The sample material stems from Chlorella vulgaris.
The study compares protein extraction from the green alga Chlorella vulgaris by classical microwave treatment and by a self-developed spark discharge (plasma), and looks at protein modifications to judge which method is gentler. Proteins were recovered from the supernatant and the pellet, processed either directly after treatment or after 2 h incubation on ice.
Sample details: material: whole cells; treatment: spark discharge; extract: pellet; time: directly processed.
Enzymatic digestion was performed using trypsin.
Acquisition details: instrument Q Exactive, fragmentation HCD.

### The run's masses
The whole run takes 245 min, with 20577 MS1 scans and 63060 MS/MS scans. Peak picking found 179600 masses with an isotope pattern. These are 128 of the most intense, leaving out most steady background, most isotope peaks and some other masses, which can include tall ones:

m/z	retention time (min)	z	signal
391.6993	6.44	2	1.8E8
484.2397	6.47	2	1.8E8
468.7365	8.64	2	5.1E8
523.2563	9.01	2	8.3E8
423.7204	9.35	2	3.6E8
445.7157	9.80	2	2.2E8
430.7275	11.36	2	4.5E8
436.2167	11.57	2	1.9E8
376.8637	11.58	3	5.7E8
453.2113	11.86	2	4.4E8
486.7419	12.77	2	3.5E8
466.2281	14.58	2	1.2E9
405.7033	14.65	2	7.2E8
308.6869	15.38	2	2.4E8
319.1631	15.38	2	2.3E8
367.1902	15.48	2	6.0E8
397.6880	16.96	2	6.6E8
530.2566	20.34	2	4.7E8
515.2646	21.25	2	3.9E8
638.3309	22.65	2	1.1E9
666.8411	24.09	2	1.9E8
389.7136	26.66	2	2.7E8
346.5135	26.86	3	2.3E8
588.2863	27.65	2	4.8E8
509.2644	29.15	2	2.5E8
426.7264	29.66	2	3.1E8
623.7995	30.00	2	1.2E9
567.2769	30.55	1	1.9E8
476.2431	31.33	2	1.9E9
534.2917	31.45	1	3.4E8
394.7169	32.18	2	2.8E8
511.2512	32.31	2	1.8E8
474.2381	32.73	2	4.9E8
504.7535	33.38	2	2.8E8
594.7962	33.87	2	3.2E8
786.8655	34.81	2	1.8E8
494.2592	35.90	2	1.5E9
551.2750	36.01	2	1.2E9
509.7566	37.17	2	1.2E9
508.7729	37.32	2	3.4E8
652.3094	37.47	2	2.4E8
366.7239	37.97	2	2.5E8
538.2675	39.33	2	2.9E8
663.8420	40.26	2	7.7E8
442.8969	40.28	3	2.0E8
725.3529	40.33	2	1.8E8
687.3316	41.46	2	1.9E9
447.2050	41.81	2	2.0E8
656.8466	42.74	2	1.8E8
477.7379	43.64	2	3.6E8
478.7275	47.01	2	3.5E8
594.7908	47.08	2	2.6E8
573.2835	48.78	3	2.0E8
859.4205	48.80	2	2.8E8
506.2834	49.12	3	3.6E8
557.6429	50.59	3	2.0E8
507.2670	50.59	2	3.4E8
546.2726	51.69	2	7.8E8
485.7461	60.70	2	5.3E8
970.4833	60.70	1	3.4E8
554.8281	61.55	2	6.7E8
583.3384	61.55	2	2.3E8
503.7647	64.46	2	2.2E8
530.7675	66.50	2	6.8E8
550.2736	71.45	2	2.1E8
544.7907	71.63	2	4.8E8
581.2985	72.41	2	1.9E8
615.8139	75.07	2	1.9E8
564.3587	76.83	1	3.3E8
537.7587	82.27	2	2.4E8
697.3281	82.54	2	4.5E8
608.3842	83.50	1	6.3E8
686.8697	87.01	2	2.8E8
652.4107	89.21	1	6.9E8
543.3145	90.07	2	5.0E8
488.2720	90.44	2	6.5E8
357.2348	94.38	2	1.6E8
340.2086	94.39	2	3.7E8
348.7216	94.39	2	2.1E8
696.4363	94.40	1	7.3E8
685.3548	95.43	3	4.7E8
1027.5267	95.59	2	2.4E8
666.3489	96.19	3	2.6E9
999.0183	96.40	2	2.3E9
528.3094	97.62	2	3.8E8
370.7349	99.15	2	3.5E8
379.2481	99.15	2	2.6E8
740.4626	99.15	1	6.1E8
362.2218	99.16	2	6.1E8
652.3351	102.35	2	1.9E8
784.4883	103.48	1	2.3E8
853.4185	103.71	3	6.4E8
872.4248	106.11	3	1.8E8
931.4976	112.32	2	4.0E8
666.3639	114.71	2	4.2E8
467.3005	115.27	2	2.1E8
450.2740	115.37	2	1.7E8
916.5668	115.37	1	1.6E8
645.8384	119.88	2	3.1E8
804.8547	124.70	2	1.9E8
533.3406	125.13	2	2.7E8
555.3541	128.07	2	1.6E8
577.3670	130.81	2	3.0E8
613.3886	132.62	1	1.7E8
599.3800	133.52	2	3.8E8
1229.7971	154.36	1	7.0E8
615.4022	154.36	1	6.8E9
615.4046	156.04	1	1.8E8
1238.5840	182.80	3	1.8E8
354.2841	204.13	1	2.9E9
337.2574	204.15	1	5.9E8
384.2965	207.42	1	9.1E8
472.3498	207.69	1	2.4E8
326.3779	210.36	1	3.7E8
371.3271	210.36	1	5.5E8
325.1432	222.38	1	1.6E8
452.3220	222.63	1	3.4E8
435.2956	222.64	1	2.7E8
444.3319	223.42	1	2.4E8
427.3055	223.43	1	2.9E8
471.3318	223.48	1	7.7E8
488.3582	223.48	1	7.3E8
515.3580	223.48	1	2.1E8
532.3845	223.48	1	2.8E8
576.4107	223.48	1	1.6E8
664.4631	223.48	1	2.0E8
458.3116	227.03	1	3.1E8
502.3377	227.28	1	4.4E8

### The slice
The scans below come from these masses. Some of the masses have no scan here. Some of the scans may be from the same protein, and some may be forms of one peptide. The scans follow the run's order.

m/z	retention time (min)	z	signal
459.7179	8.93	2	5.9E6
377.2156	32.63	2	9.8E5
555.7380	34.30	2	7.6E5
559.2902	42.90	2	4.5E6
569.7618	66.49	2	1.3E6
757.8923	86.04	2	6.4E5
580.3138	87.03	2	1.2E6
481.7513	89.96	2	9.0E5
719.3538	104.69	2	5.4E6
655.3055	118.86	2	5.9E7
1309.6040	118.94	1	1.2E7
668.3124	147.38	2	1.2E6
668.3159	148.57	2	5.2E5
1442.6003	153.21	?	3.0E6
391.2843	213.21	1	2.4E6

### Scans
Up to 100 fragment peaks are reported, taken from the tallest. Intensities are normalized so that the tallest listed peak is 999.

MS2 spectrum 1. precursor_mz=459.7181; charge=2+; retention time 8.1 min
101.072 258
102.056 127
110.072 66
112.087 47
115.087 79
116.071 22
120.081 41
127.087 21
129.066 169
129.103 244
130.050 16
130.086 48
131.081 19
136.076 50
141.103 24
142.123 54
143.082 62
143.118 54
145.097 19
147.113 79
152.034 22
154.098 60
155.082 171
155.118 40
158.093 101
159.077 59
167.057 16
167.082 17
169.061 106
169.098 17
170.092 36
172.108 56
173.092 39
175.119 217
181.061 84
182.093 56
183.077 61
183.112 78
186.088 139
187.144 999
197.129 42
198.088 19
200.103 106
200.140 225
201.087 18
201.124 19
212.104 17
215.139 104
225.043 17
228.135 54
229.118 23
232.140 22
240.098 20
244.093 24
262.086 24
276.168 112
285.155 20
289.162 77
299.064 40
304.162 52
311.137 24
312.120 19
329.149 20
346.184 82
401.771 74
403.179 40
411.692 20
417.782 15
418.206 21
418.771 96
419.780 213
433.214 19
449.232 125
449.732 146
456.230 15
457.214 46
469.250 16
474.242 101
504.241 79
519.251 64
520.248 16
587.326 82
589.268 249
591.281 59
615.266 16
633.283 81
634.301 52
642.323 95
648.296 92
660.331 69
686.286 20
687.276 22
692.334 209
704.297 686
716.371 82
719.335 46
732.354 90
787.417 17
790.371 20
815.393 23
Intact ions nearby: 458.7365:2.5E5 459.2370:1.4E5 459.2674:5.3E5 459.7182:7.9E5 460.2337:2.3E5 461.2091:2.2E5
Putative IDs:
- TIDGNEGGR, confident
Source protein: PsbP C-terminal domain-containing protein (D9Q98_003781, A0A9D4YXG9)
Peaks accounted for:
- imm. E, 102.056
- imm. R-NH3, 112.087
- y1-NH3, 158.093
- y1, 175.119
- a2, 187.144
- b2-H2O, 197.129
- b2, 215.139
- y2, 232.140
- internal EGG, 244.093
- y3, 289.162
- y4, 418.206
- y6, 589.268
- y7-H2O, 686.286
- y7-NH3, 687.276
- y7, 704.297
Looks chimeric with: QAELQNGR (2+), giving b2 200.103, b3 329.149, y3 346.184, y4 474.242, y5 587.326, y6 716.371

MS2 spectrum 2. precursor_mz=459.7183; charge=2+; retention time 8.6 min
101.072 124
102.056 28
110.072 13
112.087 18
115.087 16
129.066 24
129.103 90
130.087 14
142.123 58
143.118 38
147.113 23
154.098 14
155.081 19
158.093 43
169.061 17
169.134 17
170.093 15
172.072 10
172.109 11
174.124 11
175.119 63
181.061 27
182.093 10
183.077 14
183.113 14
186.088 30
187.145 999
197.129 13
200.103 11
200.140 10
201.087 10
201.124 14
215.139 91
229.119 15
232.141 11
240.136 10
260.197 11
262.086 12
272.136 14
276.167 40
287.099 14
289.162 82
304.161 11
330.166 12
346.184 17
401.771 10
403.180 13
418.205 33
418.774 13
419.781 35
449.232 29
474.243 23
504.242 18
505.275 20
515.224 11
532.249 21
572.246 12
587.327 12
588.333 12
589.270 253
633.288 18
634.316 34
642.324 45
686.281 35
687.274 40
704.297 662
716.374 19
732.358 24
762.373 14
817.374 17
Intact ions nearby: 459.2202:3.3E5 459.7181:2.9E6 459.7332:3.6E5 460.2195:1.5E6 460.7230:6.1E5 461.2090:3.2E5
The same precursor as scan 1. The peaks in common include that scan's b2, y1, y2, y3, y4, y6 and y7.
Putative IDs:
- TIDGNEGGR, confident
Source protein: PsbP C-terminal domain-containing protein (D9Q98_003781, A0A9D4YXG9)
Peaks accounted for:
- imm. E, 102.056
- imm. R-NH3, 112.087
- y1-NH3, 158.093
- internal GN, 172.072
- y1, 175.119
- a2, 187.145
- b2-H2O, 197.129
- internal ID-CO, 201.124
- b2, 215.139
- internal ID, 229.119
- y2, 232.141
- y3-NH3, 272.136
- internal DGN, 287.099
- y3, 289.162
- b3, 330.166
- y4, 418.205
- y5-NH3, 515.224
- y5, 532.249
- y6-NH3, 572.246
- y6, 589.270
- y7-H2O, 686.281
- y7-NH3, 687.274
- y7, 704.297
- y8, 817.374
Looks chimeric with: QAELQNGR (2+), giving b2 200.103, y3 346.184, y4 474.243, y5 587.327, y6 716.374

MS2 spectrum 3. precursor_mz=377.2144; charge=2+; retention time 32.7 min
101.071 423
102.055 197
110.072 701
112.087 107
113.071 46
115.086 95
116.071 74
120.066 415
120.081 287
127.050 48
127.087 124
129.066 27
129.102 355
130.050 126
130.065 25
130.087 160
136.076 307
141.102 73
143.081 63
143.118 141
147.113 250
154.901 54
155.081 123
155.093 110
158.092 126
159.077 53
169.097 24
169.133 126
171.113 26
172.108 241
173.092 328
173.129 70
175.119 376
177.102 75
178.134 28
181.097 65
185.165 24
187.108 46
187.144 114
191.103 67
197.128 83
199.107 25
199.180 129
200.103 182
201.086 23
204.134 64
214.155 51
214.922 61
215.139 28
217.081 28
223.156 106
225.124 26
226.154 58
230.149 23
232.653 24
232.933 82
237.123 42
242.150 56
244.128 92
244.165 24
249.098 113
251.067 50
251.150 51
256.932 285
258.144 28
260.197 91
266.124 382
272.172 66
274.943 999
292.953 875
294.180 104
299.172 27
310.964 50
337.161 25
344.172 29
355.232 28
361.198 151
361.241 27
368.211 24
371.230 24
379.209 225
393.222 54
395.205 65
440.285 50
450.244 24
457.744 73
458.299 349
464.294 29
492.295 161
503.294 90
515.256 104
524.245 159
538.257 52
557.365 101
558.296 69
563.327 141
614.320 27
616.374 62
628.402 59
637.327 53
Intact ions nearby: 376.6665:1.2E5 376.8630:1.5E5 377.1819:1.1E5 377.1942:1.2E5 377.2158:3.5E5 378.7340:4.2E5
Putative IDs:
- HQLIAAT, confident
Source protein: PsbP C-terminal domain-containing protein (D9Q98_003781, A0A9D4YXG9)
Peaks accounted for:
- imm. Q, 101.071
- y1-H2O, 102.055
- imm. H, 110.072
- y1, 120.066
- y2-H2O, 173.092
- y2, 191.103
- y3-H2O, 244.128
- b2-NH3, 249.098
- b2, 266.124
- internal QLI, 355.232
- b3-H2O, 361.198
- precursor-H2O 2+, 368.211
- b3, 379.209
- b4, 492.295
- b5, 563.327
- y6, 616.374

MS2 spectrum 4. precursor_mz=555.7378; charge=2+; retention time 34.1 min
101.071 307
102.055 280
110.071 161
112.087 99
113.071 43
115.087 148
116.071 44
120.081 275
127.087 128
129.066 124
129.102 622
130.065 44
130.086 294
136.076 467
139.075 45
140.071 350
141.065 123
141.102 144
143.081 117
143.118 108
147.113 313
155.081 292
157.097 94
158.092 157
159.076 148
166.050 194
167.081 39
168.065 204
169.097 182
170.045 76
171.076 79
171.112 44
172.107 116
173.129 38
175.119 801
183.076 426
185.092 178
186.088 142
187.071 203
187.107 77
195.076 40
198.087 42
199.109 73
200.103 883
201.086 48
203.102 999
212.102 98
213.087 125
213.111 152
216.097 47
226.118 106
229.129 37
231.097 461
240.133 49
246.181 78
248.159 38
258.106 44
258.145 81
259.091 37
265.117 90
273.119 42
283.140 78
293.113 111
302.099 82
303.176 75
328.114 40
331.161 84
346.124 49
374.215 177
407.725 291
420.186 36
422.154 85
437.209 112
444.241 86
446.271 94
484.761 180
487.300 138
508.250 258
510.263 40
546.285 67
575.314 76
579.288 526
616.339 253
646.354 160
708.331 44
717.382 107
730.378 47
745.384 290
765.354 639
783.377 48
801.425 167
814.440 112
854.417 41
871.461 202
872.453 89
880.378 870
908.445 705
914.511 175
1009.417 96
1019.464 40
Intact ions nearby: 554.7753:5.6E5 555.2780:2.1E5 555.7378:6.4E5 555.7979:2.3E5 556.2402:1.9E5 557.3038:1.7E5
Putative IDs:
- TEDGEAAFDR, confident
Source protein: Coatomer subunit epsilon (D9Q98_003554, A0A9D4TT10)
Peaks accounted for:
- imm. E, 102.055
- imm. R-NH3, 112.087
- imm. F, 120.081
- y1-NH3, 158.092
- y1, 175.119
- a2, 203.102
- b2-H2O, 213.087
- b2, 231.097
- internal GEA, 258.106
- y2-NH3, 273.119
- internal EDG, 302.099
- b3-H2O, 328.114
- b3, 346.124
- y3-NH3, 420.186
- y3, 437.209
- y4, 508.250
- y5, 579.288
- y6, 708.331
- y7, 765.354
- y8, 880.378
- y9, 1009.417

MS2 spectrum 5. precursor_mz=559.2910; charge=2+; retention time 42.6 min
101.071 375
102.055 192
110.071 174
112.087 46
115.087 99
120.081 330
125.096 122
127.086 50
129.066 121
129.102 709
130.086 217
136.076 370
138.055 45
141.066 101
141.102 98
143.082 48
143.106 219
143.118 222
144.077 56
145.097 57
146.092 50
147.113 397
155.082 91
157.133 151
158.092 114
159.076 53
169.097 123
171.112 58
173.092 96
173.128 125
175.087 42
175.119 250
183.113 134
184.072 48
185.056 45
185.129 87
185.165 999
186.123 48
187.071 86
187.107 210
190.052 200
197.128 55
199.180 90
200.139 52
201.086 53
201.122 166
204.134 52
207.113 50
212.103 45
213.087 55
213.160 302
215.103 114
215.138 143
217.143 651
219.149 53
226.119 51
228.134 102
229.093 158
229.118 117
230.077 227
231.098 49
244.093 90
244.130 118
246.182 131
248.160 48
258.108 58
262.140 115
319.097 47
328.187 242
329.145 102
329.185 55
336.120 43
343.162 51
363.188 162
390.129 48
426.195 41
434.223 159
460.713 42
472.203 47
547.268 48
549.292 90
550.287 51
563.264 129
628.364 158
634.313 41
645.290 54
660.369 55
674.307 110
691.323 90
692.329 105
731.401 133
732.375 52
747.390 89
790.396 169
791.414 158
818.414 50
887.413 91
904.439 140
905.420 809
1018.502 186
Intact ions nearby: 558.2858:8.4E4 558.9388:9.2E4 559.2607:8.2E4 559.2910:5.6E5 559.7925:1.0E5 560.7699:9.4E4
Putative IDs:
- VLDVQEATDK, confident
Source protein: PsbP C-terminal domain-containing protein (D9Q98_003781, A0A9D4YXG9)
Peaks accounted for:
- imm. Q, 101.071
- imm. E, 102.055
- y1-H2O, 129.102
- y1-NH3, 130.086
- y1, 147.113
- a2, 185.165
- b2, 213.160
- y2-H2O, 244.130
- y2, 262.140
- b3, 328.187
- internal QEA, 329.145
- internal DVQ, 343.162
- y3, 363.188
- y4, 434.223
- internal DVQE, 472.203
- precursor-H2O 2+, 550.287
- y5, 563.264
- y6-NH3, 674.307
- y6, 691.323
- y7, 790.396
- y8-H2O, 887.413
- y8, 905.420
- y9, 1018.502

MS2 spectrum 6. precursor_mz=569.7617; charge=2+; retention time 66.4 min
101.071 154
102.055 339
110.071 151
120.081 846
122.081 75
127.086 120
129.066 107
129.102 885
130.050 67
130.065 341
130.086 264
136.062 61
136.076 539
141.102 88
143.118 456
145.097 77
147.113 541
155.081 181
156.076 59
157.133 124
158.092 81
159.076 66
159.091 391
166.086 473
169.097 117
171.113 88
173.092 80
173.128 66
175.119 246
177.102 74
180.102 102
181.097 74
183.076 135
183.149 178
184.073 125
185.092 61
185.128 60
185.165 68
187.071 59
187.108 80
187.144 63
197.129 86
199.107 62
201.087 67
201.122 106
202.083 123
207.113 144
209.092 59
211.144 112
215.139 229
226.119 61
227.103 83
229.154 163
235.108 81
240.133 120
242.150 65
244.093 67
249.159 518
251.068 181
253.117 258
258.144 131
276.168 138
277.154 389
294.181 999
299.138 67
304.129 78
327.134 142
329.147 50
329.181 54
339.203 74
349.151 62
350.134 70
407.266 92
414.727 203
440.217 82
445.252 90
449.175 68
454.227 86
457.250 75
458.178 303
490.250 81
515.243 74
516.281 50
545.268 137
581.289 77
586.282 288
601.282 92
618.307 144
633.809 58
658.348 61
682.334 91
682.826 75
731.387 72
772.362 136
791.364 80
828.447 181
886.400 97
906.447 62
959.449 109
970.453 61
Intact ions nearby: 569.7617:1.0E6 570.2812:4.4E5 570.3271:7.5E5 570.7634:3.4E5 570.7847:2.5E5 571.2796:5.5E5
Putative IDs:
- KEAEGAWNSF, confident
Source protein: PsbP C-terminal domain-containing protein (D9Q98_003781, A0A9D4YXG9)
Peaks accounted for:
- imm. E, 102.055
- imm. F, 120.081
- imm. W, 159.091
- y1, 166.086
- y2-H2O, 235.108
- b2-H2O, 240.133
- y2, 253.117
- b2, 258.144
- b3, 329.181
- y3-H2O, 349.151
- y3-NH3, 350.134
- b4-H2O, 440.217
- b5, 515.243
- b6, 586.282
- b7, 772.362
- b8, 886.400

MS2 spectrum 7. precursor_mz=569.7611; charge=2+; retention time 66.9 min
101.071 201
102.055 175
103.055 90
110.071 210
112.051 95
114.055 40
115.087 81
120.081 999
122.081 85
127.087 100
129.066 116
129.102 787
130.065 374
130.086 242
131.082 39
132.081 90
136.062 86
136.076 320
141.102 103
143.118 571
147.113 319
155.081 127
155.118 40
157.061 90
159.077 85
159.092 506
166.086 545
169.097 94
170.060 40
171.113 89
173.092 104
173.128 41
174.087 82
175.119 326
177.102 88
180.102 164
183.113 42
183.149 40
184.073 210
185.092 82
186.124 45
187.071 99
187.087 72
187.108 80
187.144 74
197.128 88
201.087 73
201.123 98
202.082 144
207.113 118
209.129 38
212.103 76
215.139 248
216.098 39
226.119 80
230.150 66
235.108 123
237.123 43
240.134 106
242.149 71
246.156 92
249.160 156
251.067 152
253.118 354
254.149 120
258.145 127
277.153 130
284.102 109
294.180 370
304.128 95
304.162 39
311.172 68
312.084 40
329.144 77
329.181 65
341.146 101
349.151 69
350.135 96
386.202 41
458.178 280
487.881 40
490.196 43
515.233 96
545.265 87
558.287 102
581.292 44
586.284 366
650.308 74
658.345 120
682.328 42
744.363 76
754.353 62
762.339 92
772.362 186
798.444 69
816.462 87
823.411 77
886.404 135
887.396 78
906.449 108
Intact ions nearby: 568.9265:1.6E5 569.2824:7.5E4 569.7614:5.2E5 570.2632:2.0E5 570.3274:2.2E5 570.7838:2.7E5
The same precursor as scan 6. Recurring here: scan 6's b2, b3, b6, b7, b8, y1 and y2.
Putative IDs:
- KEAEGAWNSF, confident
Source protein: PsbP C-terminal domain-containing protein (D9Q98_003781, A0A9D4YXG9)
Peaks accounted for:
- imm. E, 102.055
- imm. F, 120.081
- imm. W, 159.092
- y1, 166.086
- a2, 230.150
- y2-H2O, 235.108
- b2-H2O, 240.134
- y2, 253.118
- b2, 258.145
- b3-H2O, 311.172
- internal AEGA, 329.144
- b3, 329.181
- y3-H2O, 349.151
- y3-NH3, 350.135
- a6, 558.287
- b6, 586.284
- a7, 744.363
- b7-H2O, 754.353
- b7, 772.362
- b8, 886.404

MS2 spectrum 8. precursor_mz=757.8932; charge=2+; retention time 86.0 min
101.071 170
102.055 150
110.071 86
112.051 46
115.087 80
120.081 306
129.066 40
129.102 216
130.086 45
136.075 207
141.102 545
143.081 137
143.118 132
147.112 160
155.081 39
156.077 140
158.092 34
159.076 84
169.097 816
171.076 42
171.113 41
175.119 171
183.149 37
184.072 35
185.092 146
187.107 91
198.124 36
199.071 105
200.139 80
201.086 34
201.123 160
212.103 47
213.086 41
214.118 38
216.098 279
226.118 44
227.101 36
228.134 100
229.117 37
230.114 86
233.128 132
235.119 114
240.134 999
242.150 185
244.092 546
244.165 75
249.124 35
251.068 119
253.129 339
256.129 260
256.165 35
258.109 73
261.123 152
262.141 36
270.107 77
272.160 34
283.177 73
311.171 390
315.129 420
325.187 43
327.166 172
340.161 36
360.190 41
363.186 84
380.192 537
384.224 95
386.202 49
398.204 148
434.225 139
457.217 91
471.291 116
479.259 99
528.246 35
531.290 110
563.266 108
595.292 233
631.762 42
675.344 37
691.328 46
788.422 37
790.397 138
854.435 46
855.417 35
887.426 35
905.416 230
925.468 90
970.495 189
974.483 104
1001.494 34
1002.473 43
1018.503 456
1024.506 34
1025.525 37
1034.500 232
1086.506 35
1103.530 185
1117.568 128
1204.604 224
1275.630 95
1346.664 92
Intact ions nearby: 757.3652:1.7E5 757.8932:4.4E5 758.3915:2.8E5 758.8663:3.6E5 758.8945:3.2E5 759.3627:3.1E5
Against scan 5, this peptide measures about 397.20 Da heavier. The peaks in common include scan 5's y2, y3, y4, y5, y6, y7, y8 and y9.
Putative IDs:
- [Delta:H(2)C(2)]-AAAASVLDVQEATDK, fairly confident
Source protein: PsbP C-terminal domain-containing protein (D9Q98_003781, A0A9D4YXG9)
Peaks accounted for:
- imm. Q, 101.071
- imm. E, 102.055
- y1-H2O, 129.102
- y1-NH3, 130.086
- a2, 141.102
- y1, 147.112
- b2, 169.097
- internal AAS-H2O, 212.103
- internal AAA, 214.118
- internal AAS, 230.114
- b3, 240.134
- y2, 262.141
- a4, 283.177
- b4, 311.171
- y3, 363.186
- b5-H2O, 380.192
- b5, 398.204
- y4, 434.225
- b6-H2O, 479.259
- y5, 563.266
- y6, 691.328
- y7, 790.397
- y8, 905.416
- y9, 1018.503
- y10, 1117.568
- y11, 1204.604
- y12, 1275.630
- y13, 1346.664

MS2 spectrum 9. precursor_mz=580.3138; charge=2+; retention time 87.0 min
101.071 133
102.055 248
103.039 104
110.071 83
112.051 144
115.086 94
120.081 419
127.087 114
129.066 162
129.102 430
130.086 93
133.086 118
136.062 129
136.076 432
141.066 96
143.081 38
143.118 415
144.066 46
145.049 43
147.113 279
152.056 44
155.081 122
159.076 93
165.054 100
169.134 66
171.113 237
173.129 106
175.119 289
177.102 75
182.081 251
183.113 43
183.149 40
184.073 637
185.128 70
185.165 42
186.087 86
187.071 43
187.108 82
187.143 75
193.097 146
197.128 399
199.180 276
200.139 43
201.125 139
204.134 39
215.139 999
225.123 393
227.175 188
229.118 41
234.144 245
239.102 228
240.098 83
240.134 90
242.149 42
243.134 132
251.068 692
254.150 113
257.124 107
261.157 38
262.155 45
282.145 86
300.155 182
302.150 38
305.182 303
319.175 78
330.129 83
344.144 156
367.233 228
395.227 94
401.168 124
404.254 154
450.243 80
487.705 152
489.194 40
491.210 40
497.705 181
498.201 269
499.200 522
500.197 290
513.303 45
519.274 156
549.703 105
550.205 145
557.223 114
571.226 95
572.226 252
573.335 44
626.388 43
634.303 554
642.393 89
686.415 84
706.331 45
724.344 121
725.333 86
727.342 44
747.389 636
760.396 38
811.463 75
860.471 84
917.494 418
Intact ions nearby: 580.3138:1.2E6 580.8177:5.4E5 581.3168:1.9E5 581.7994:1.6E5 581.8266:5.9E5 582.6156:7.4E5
Putative IDs:
- ELGLIDDVASK, confident
Source protein: Uncharacterized protein (D9Q98_007740, A0A9D4THH9)
Peaks accounted for:
- a1, 102.055
- y1-H2O, 129.102
- y1-NH3, 130.086
- y1, 147.113
- a2, 215.139
- b2-H2O, 225.123
- y2, 234.144
- b2, 243.134
- b3-H2O, 282.145
- b3, 300.155
- y3, 305.182
- internal DDV, 330.129
- internal IDD, 344.144
- b4-H2O, 395.227
- internal DDVA, 401.168
- y4, 404.254
- y9-H2O 2+, 450.243
- y5, 519.274
- y6, 634.303
- y7, 747.389
- y8, 860.471
- y9, 917.494

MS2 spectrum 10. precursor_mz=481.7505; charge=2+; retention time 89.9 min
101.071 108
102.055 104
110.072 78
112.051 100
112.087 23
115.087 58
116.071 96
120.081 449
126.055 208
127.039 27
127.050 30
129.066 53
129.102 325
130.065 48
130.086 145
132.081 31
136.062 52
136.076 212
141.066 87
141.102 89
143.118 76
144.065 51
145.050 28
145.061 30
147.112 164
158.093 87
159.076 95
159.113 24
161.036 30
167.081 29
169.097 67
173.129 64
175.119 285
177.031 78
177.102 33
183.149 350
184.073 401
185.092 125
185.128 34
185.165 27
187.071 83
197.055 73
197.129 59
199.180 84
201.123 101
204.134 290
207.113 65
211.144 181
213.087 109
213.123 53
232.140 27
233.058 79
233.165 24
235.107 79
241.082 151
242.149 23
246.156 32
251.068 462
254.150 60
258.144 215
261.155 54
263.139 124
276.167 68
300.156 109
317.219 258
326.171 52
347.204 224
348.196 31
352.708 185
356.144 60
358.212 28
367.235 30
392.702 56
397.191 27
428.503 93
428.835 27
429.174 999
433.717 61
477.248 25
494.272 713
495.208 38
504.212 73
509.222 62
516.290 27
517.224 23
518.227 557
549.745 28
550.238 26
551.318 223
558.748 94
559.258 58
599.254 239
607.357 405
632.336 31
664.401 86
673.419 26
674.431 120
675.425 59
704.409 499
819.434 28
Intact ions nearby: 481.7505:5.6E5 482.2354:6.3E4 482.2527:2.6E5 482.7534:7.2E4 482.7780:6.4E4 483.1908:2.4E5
Putative IDs:
- [Acetyl]-TDPLFATR, confident
Source protein: Coatomer subunit epsilon (D9Q98_003554, A0A9D4TT10)
Peaks accounted for:
- imm. R-NH3, 112.087
- a1, 116.071
- imm. F, 120.081
- b1, 144.065
- y1-NH3, 158.093
- y1, 175.119
- b2-H2O, 241.082
- y2, 276.167
- internal DPL, 326.171
- y3, 347.204
- y6 2+, 352.708
- b3, 356.144
- internal PLF, 358.212
- y4-NH3, 477.248
- y4, 494.272
- y5, 607.357
- y6, 704.409
- y7, 819.434

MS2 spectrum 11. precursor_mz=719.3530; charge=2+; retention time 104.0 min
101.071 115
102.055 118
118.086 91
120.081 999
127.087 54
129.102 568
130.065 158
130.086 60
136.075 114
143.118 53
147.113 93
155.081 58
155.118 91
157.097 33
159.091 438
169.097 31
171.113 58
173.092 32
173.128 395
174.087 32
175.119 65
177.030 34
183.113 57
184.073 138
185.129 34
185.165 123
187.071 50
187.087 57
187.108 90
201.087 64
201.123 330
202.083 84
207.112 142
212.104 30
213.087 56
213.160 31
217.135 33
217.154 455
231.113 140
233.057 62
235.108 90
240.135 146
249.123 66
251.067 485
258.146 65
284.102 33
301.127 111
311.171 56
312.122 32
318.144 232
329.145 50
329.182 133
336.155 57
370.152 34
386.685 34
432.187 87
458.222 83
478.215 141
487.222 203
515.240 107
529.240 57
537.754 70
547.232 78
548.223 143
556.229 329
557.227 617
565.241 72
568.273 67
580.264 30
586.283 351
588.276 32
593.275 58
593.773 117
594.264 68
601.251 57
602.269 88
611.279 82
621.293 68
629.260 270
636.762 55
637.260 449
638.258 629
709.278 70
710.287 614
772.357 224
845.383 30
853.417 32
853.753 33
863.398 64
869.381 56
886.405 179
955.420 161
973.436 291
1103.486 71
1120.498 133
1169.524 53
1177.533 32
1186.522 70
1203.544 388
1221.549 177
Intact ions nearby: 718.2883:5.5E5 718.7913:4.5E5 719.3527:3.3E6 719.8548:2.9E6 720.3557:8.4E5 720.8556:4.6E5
Against scan 6, the neutral mass is about 299.18 Da heavier. Recurring here: that scan's b2, b3, b5, b6, b7 and b8.
Putative IDs:
- KEAEGAWNSFTVV, confident
Source protein: PsbP C-terminal domain-containing protein (D9Q98_003781, A0A9D4YXG9)
Peaks accounted for:
- imm. E, 102.055
- y1, 118.086
- imm. F, 120.081
- imm. W, 159.091
- y2, 217.154
- b2-H2O, 240.135
- b2, 258.146
- b3-H2O, 311.171
- internal SFT-H2O, 318.144
- internal AEGA, 329.145
- b3, 329.182
- internal SFT, 336.155
- b7 2+, 386.685
- b4, 458.222
- b9-H2O 2+, 478.215
- b9 2+, 487.222
- b5, 515.240
- b6-H2O, 568.273
- b6, 586.283
- b11-H2O 2+, 602.269
- b11 2+, 611.279
- b7, 772.357
- b8-NH3, 869.381
- b8, 886.405
- b9-H2O, 955.420
- b9, 973.436
- b10-NH3, 1103.486
- b10, 1120.498
- b11-H2O, 1203.544
- b11, 1221.549

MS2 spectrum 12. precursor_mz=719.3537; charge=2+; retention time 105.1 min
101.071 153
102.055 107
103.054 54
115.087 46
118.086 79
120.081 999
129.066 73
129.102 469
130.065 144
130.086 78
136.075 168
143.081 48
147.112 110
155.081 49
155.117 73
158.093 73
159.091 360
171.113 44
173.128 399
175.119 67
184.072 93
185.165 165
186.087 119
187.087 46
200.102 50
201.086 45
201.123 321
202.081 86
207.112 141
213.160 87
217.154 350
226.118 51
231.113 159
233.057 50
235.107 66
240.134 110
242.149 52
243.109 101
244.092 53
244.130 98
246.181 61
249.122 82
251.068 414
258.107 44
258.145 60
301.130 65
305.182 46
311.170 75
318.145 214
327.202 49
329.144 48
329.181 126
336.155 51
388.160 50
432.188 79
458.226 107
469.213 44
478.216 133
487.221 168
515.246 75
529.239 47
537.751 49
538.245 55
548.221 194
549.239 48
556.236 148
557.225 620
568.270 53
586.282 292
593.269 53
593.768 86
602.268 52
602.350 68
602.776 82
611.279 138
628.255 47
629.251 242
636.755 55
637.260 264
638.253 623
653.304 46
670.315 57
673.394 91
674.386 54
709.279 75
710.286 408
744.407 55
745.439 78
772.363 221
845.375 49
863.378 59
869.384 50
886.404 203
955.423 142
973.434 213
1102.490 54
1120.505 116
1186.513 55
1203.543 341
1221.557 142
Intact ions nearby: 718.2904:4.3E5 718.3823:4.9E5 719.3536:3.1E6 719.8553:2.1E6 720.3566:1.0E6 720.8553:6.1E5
The same precursor as scan 11. Recurring here: that scan's b8, b9, b9 2+, b10, b11, b11 2+, y1 and y2.
Putative IDs:
- KEAEGAWNSFTVV, confident
Source protein: PsbP C-terminal domain-containing protein (D9Q98_003781, A0A9D4YXG9)
Peaks accounted for:
- imm. E, 102.055
- y1, 118.086
- imm. F, 120.081
- imm. W, 159.091
- y2, 217.154
- b2-H2O, 240.134
- internal AEG, 258.107
- b2, 258.145
- b3-H2O, 311.170
- internal SFT-H2O, 318.145
- internal AEGA, 329.144
- b3, 329.181
- internal SFT, 336.155
- internal WNS, 388.160
- b4, 458.226
- b9-H2O 2+, 478.216
- b9 2+, 487.221
- b5, 515.246
- b6-H2O, 568.270
- b6, 586.282
- b11-H2O 2+, 602.268
- b11 2+, 611.279
- b7, 772.363
- b8-NH3, 869.384
- b8, 886.404
- b9-H2O, 955.423
- b9, 973.434
- b10-H2O, 1102.490
- b10, 1120.505
- b11-H2O, 1203.543
- b11, 1221.557

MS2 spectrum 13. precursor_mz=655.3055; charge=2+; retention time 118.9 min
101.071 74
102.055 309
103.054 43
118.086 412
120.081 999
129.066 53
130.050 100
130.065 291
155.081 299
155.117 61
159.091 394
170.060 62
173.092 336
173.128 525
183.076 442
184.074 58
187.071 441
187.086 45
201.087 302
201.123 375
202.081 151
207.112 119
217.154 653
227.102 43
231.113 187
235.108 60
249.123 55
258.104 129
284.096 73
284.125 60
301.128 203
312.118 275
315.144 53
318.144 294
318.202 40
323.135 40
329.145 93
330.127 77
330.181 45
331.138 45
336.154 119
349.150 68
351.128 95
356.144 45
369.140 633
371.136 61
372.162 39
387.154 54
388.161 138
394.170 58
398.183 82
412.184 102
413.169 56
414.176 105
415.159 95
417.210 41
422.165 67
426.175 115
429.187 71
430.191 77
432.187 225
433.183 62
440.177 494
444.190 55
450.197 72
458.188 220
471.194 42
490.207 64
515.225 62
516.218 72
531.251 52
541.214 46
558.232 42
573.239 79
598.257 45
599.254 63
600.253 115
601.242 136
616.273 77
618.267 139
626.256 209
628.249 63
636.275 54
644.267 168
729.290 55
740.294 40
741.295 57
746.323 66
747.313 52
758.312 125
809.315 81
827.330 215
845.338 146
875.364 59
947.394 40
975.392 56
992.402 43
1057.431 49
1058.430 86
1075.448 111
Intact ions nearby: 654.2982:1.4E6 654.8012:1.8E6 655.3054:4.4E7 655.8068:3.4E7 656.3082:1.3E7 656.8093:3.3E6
Against scan 11, this peptide measures about 128.09 Da lighter. Shared peaks include scan 11's y1 and y2. Shifted by that mass: scan 11's b3 to 201.087 (b2 here), b4 to 330.127 (b3 here), b5 to 387.154 (b4 here), b6 to 458.188 (b5 here), b7 to 644.267 (b6 here).
Putative IDs:
- EAEGAWNSFTVV, confident
Source protein: PsbP C-terminal domain-containing protein (D9Q98_003781, A0A9D4YXG9)
Peaks accounted for:
- internal GA-CO, 101.071
- a1, 102.055
- y1, 118.086
- imm. F, 120.081
- internal GA, 129.066
- imm. W, 159.091
- a2, 173.092
- internal TV-CO, 173.128
- b2-H2O, 183.076
- internal EG, 187.071
- b2, 201.087
- internal TV, 201.123
- internal NS, 202.081
- internal SF-CO, 207.112
- y2, 217.154
- internal FT-H2O, 231.113
- internal SF, 235.108
- internal FT, 249.123
- internal WN, 301.128
- b3-H2O, 312.118
- internal GAW, 315.144
- internal SFT-H2O, 318.144
- y3, 318.202
- internal AEGA, 329.145
- b3, 330.127
- internal NSF-H2O, 331.138
- internal SFT, 336.154
- internal NSF, 349.150
- b4-H2O, 369.140
- b4, 387.154
- internal WNS, 388.161
- internal GAWN, 429.187
- a5, 430.191
- b5-H2O, 440.177
- internal EGAW, 444.190
- internal NSFT, 450.197
- b5, 458.188
- a6, 616.273
- b6-H2O, 626.256
- b6, 644.267
- b7-H2O, 740.294
- b7, 758.312
- b8-H2O, 827.330
- b8, 845.338
- b9-NH3, 975.392
- b9, 992.402
- b10-H2O, 1075.448

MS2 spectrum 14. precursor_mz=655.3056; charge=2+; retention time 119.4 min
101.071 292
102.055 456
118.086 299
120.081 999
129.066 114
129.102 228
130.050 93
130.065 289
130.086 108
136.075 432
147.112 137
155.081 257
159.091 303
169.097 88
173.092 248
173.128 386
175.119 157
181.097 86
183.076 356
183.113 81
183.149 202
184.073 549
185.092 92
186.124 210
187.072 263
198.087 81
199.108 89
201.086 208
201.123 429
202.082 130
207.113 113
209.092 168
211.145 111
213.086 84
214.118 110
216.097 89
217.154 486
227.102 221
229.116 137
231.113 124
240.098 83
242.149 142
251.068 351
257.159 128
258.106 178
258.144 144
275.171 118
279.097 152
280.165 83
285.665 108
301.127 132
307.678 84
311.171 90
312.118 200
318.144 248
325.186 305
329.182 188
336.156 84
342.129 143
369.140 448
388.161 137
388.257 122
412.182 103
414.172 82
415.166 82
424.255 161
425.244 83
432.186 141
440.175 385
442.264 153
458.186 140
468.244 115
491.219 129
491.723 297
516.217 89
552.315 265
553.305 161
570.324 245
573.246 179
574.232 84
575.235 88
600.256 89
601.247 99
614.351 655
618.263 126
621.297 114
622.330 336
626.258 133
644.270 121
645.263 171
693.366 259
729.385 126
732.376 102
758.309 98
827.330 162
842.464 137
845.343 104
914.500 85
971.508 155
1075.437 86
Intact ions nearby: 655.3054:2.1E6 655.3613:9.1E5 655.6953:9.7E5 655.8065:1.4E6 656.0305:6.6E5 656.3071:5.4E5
The same precursor as scan 13. Recurring here: scan 13's b2, b5, b6, b7, b8, y1 and y2.
Putative IDs:
- EAEGAWNSFTVV, confident
Source protein: PsbP C-terminal domain-containing protein (D9Q98_003781, A0A9D4YXG9)
Peaks accounted for:
- a1, 102.055
- y1, 118.086
- imm. F, 120.081
- imm. W, 159.091
- a2, 173.092
- b2-H2O, 183.076
- b2, 201.086
- y2, 217.154
- internal AEG-H2O, 240.098
- internal AEG, 258.106
- b3-H2O, 312.118
- internal SFT-H2O, 318.144
- internal SFT, 336.156
- b4-H2O, 369.140
- internal WNS, 388.161
- b5-H2O, 440.175
- b5, 458.186
- b6-H2O, 626.258
- b6, 644.270
- b7, 758.309
- b8-H2O, 827.330
- b8, 845.343
- b10-H2O, 1075.437

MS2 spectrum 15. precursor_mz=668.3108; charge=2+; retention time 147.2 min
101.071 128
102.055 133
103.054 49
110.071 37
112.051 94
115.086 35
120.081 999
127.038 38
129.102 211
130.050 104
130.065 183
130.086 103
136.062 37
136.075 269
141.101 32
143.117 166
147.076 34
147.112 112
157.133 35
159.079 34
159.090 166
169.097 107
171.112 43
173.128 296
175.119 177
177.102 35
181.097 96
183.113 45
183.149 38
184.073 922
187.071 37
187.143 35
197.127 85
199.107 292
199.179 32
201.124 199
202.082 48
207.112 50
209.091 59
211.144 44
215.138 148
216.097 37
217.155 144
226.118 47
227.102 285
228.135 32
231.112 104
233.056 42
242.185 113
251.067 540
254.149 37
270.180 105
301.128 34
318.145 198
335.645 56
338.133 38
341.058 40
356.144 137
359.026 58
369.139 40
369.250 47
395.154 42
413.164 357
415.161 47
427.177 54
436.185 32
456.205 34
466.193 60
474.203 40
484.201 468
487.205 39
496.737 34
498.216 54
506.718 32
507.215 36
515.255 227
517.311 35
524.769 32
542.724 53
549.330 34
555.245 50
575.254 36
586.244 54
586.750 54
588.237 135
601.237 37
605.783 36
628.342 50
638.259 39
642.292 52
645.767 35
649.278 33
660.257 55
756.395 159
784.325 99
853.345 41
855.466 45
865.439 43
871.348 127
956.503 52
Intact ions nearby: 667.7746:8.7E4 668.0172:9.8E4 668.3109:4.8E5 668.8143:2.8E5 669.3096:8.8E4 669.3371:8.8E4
Against scan 14, this peptide measures about 26.01 Da heavier. The peaks in common include that scan's y2. Shifted by that mass: that scan's b2 to 227.102, b5 to 484.201, b7 to 784.325, b8 to 871.348.
Putative IDs:
- [Delta:H(2)C(2)]-EAEGAWNSFTVV, fairly confident
Source protein: PsbP C-terminal domain-containing protein (D9Q98_003781, A0A9D4YXG9)
Peaks accounted for:
- imm. E, 102.055
- imm. F, 120.081
- imm. W, 159.090
- a2, 199.107
- b2-H2O, 209.091
- y2, 217.155
- b2, 227.102
- b3-H2O, 338.133
- b3, 356.144
- b4-H2O, 395.154
- b4, 413.164
- a5, 456.205
- b5-H2O, 466.193
- b5, 484.201
- b7, 784.325
- b8-H2O, 853.345
- b8, 871.348

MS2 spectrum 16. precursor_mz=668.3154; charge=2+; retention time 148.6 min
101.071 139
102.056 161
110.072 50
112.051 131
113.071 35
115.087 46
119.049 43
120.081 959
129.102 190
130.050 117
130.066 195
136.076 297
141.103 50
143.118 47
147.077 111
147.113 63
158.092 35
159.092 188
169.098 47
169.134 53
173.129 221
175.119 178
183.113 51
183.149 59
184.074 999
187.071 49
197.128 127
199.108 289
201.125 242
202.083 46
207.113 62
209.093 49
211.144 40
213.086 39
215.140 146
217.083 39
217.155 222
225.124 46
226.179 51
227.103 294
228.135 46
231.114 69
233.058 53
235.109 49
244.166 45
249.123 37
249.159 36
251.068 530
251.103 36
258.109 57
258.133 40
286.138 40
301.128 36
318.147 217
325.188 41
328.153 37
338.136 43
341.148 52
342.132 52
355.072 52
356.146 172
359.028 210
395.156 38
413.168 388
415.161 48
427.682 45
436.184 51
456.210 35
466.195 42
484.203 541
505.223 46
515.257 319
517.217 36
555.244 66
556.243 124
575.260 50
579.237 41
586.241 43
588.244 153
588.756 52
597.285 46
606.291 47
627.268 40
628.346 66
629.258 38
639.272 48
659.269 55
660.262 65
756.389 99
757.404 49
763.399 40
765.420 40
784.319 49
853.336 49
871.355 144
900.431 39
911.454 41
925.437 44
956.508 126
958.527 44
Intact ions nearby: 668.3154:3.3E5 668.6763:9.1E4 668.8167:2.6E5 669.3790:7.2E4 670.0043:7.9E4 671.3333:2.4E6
Same precursor as scan 15. Shared peaks include scan 15's b2, b3, b4, b5, b7, b8 and y2.
Putative IDs:
- [Delta:H(2)C(2)]-EAEGAWNSFTVV, fairly confident
Source protein: PsbP C-terminal domain-containing protein (D9Q98_003781, A0A9D4YXG9)
Peaks accounted for:
- imm. E, 102.056
- imm. F, 120.081
- imm. W, 159.092
- a2, 199.108
- b2-H2O, 209.093
- y2, 217.155
- b2, 227.103
- internal AEG, 258.109
- a3, 328.153
- b3-H2O, 338.136
- b3, 356.146
- b4-H2O, 395.156
- b4, 413.168
- a5, 456.210
- b5-H2O, 466.195
- b5, 484.203
- b7, 784.319
- b8-H2O, 853.336
- b8, 871.355

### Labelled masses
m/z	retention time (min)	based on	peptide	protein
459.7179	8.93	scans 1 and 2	TIDGNEGGR	PsbP C-terminal domain-containing protein (A0A9D4YXG9)
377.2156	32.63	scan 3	HQLIAAT	PsbP C-terminal domain-containing protein (A0A9D4YXG9)
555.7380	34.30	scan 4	TEDGEAAFDR	Coatomer subunit epsilon (A0A9D4TT10)
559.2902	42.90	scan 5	VLDVQEATDK	PsbP C-terminal domain-containing protein (A0A9D4YXG9)
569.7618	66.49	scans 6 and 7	KEAEGAWNSF	PsbP C-terminal domain-containing protein (A0A9D4YXG9)
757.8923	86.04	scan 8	[Delta:H(2)C(2)]-AAAASVLDVQEATDK	PsbP C-terminal domain-containing protein (A0A9D4YXG9)
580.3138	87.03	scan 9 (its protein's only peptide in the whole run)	ELGLIDDVASK	Uncharacterized protein (A0A9D4THH9) (rests on one peptide)
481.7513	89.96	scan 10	[Acetyl]-TDPLFATR	Coatomer subunit epsilon (A0A9D4TT10)
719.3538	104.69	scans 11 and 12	KEAEGAWNSFTVV	PsbP C-terminal domain-containing protein (A0A9D4YXG9)
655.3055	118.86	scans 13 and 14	EAEGAWNSFTVV	PsbP C-terminal domain-containing protein (A0A9D4YXG9)
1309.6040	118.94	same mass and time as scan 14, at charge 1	EAEGAWNSFTVV	PsbP C-terminal domain-containing protein (A0A9D4YXG9)
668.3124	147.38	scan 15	[Delta:H(2)C(2)]-EAEGAWNSFTVV	PsbP C-terminal domain-containing protein (A0A9D4YXG9)
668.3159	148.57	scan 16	[Delta:H(2)C(2)]-EAEGAWNSFTVV	PsbP C-terminal domain-containing protein (A0A9D4YXG9)
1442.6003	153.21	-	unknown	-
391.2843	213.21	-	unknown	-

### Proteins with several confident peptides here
- Scans 1, 2, 3, 5, 6, 7, 8, 11, 12, 13, 14, 15 and 16: 7 peptides of PsbP C-terminal domain-containing protein (D9Q98_003781, A0A9D4YXG9). These scans cover residues 170-184, 198-213 and 237-249 of its 249 residues.
- Scans 4 and 10: 2 peptides of Coatomer subunit epsilon (D9Q98_003554, A0A9D4TT10). These scans cover residues 2-9 and 271-280 of its 287 residues.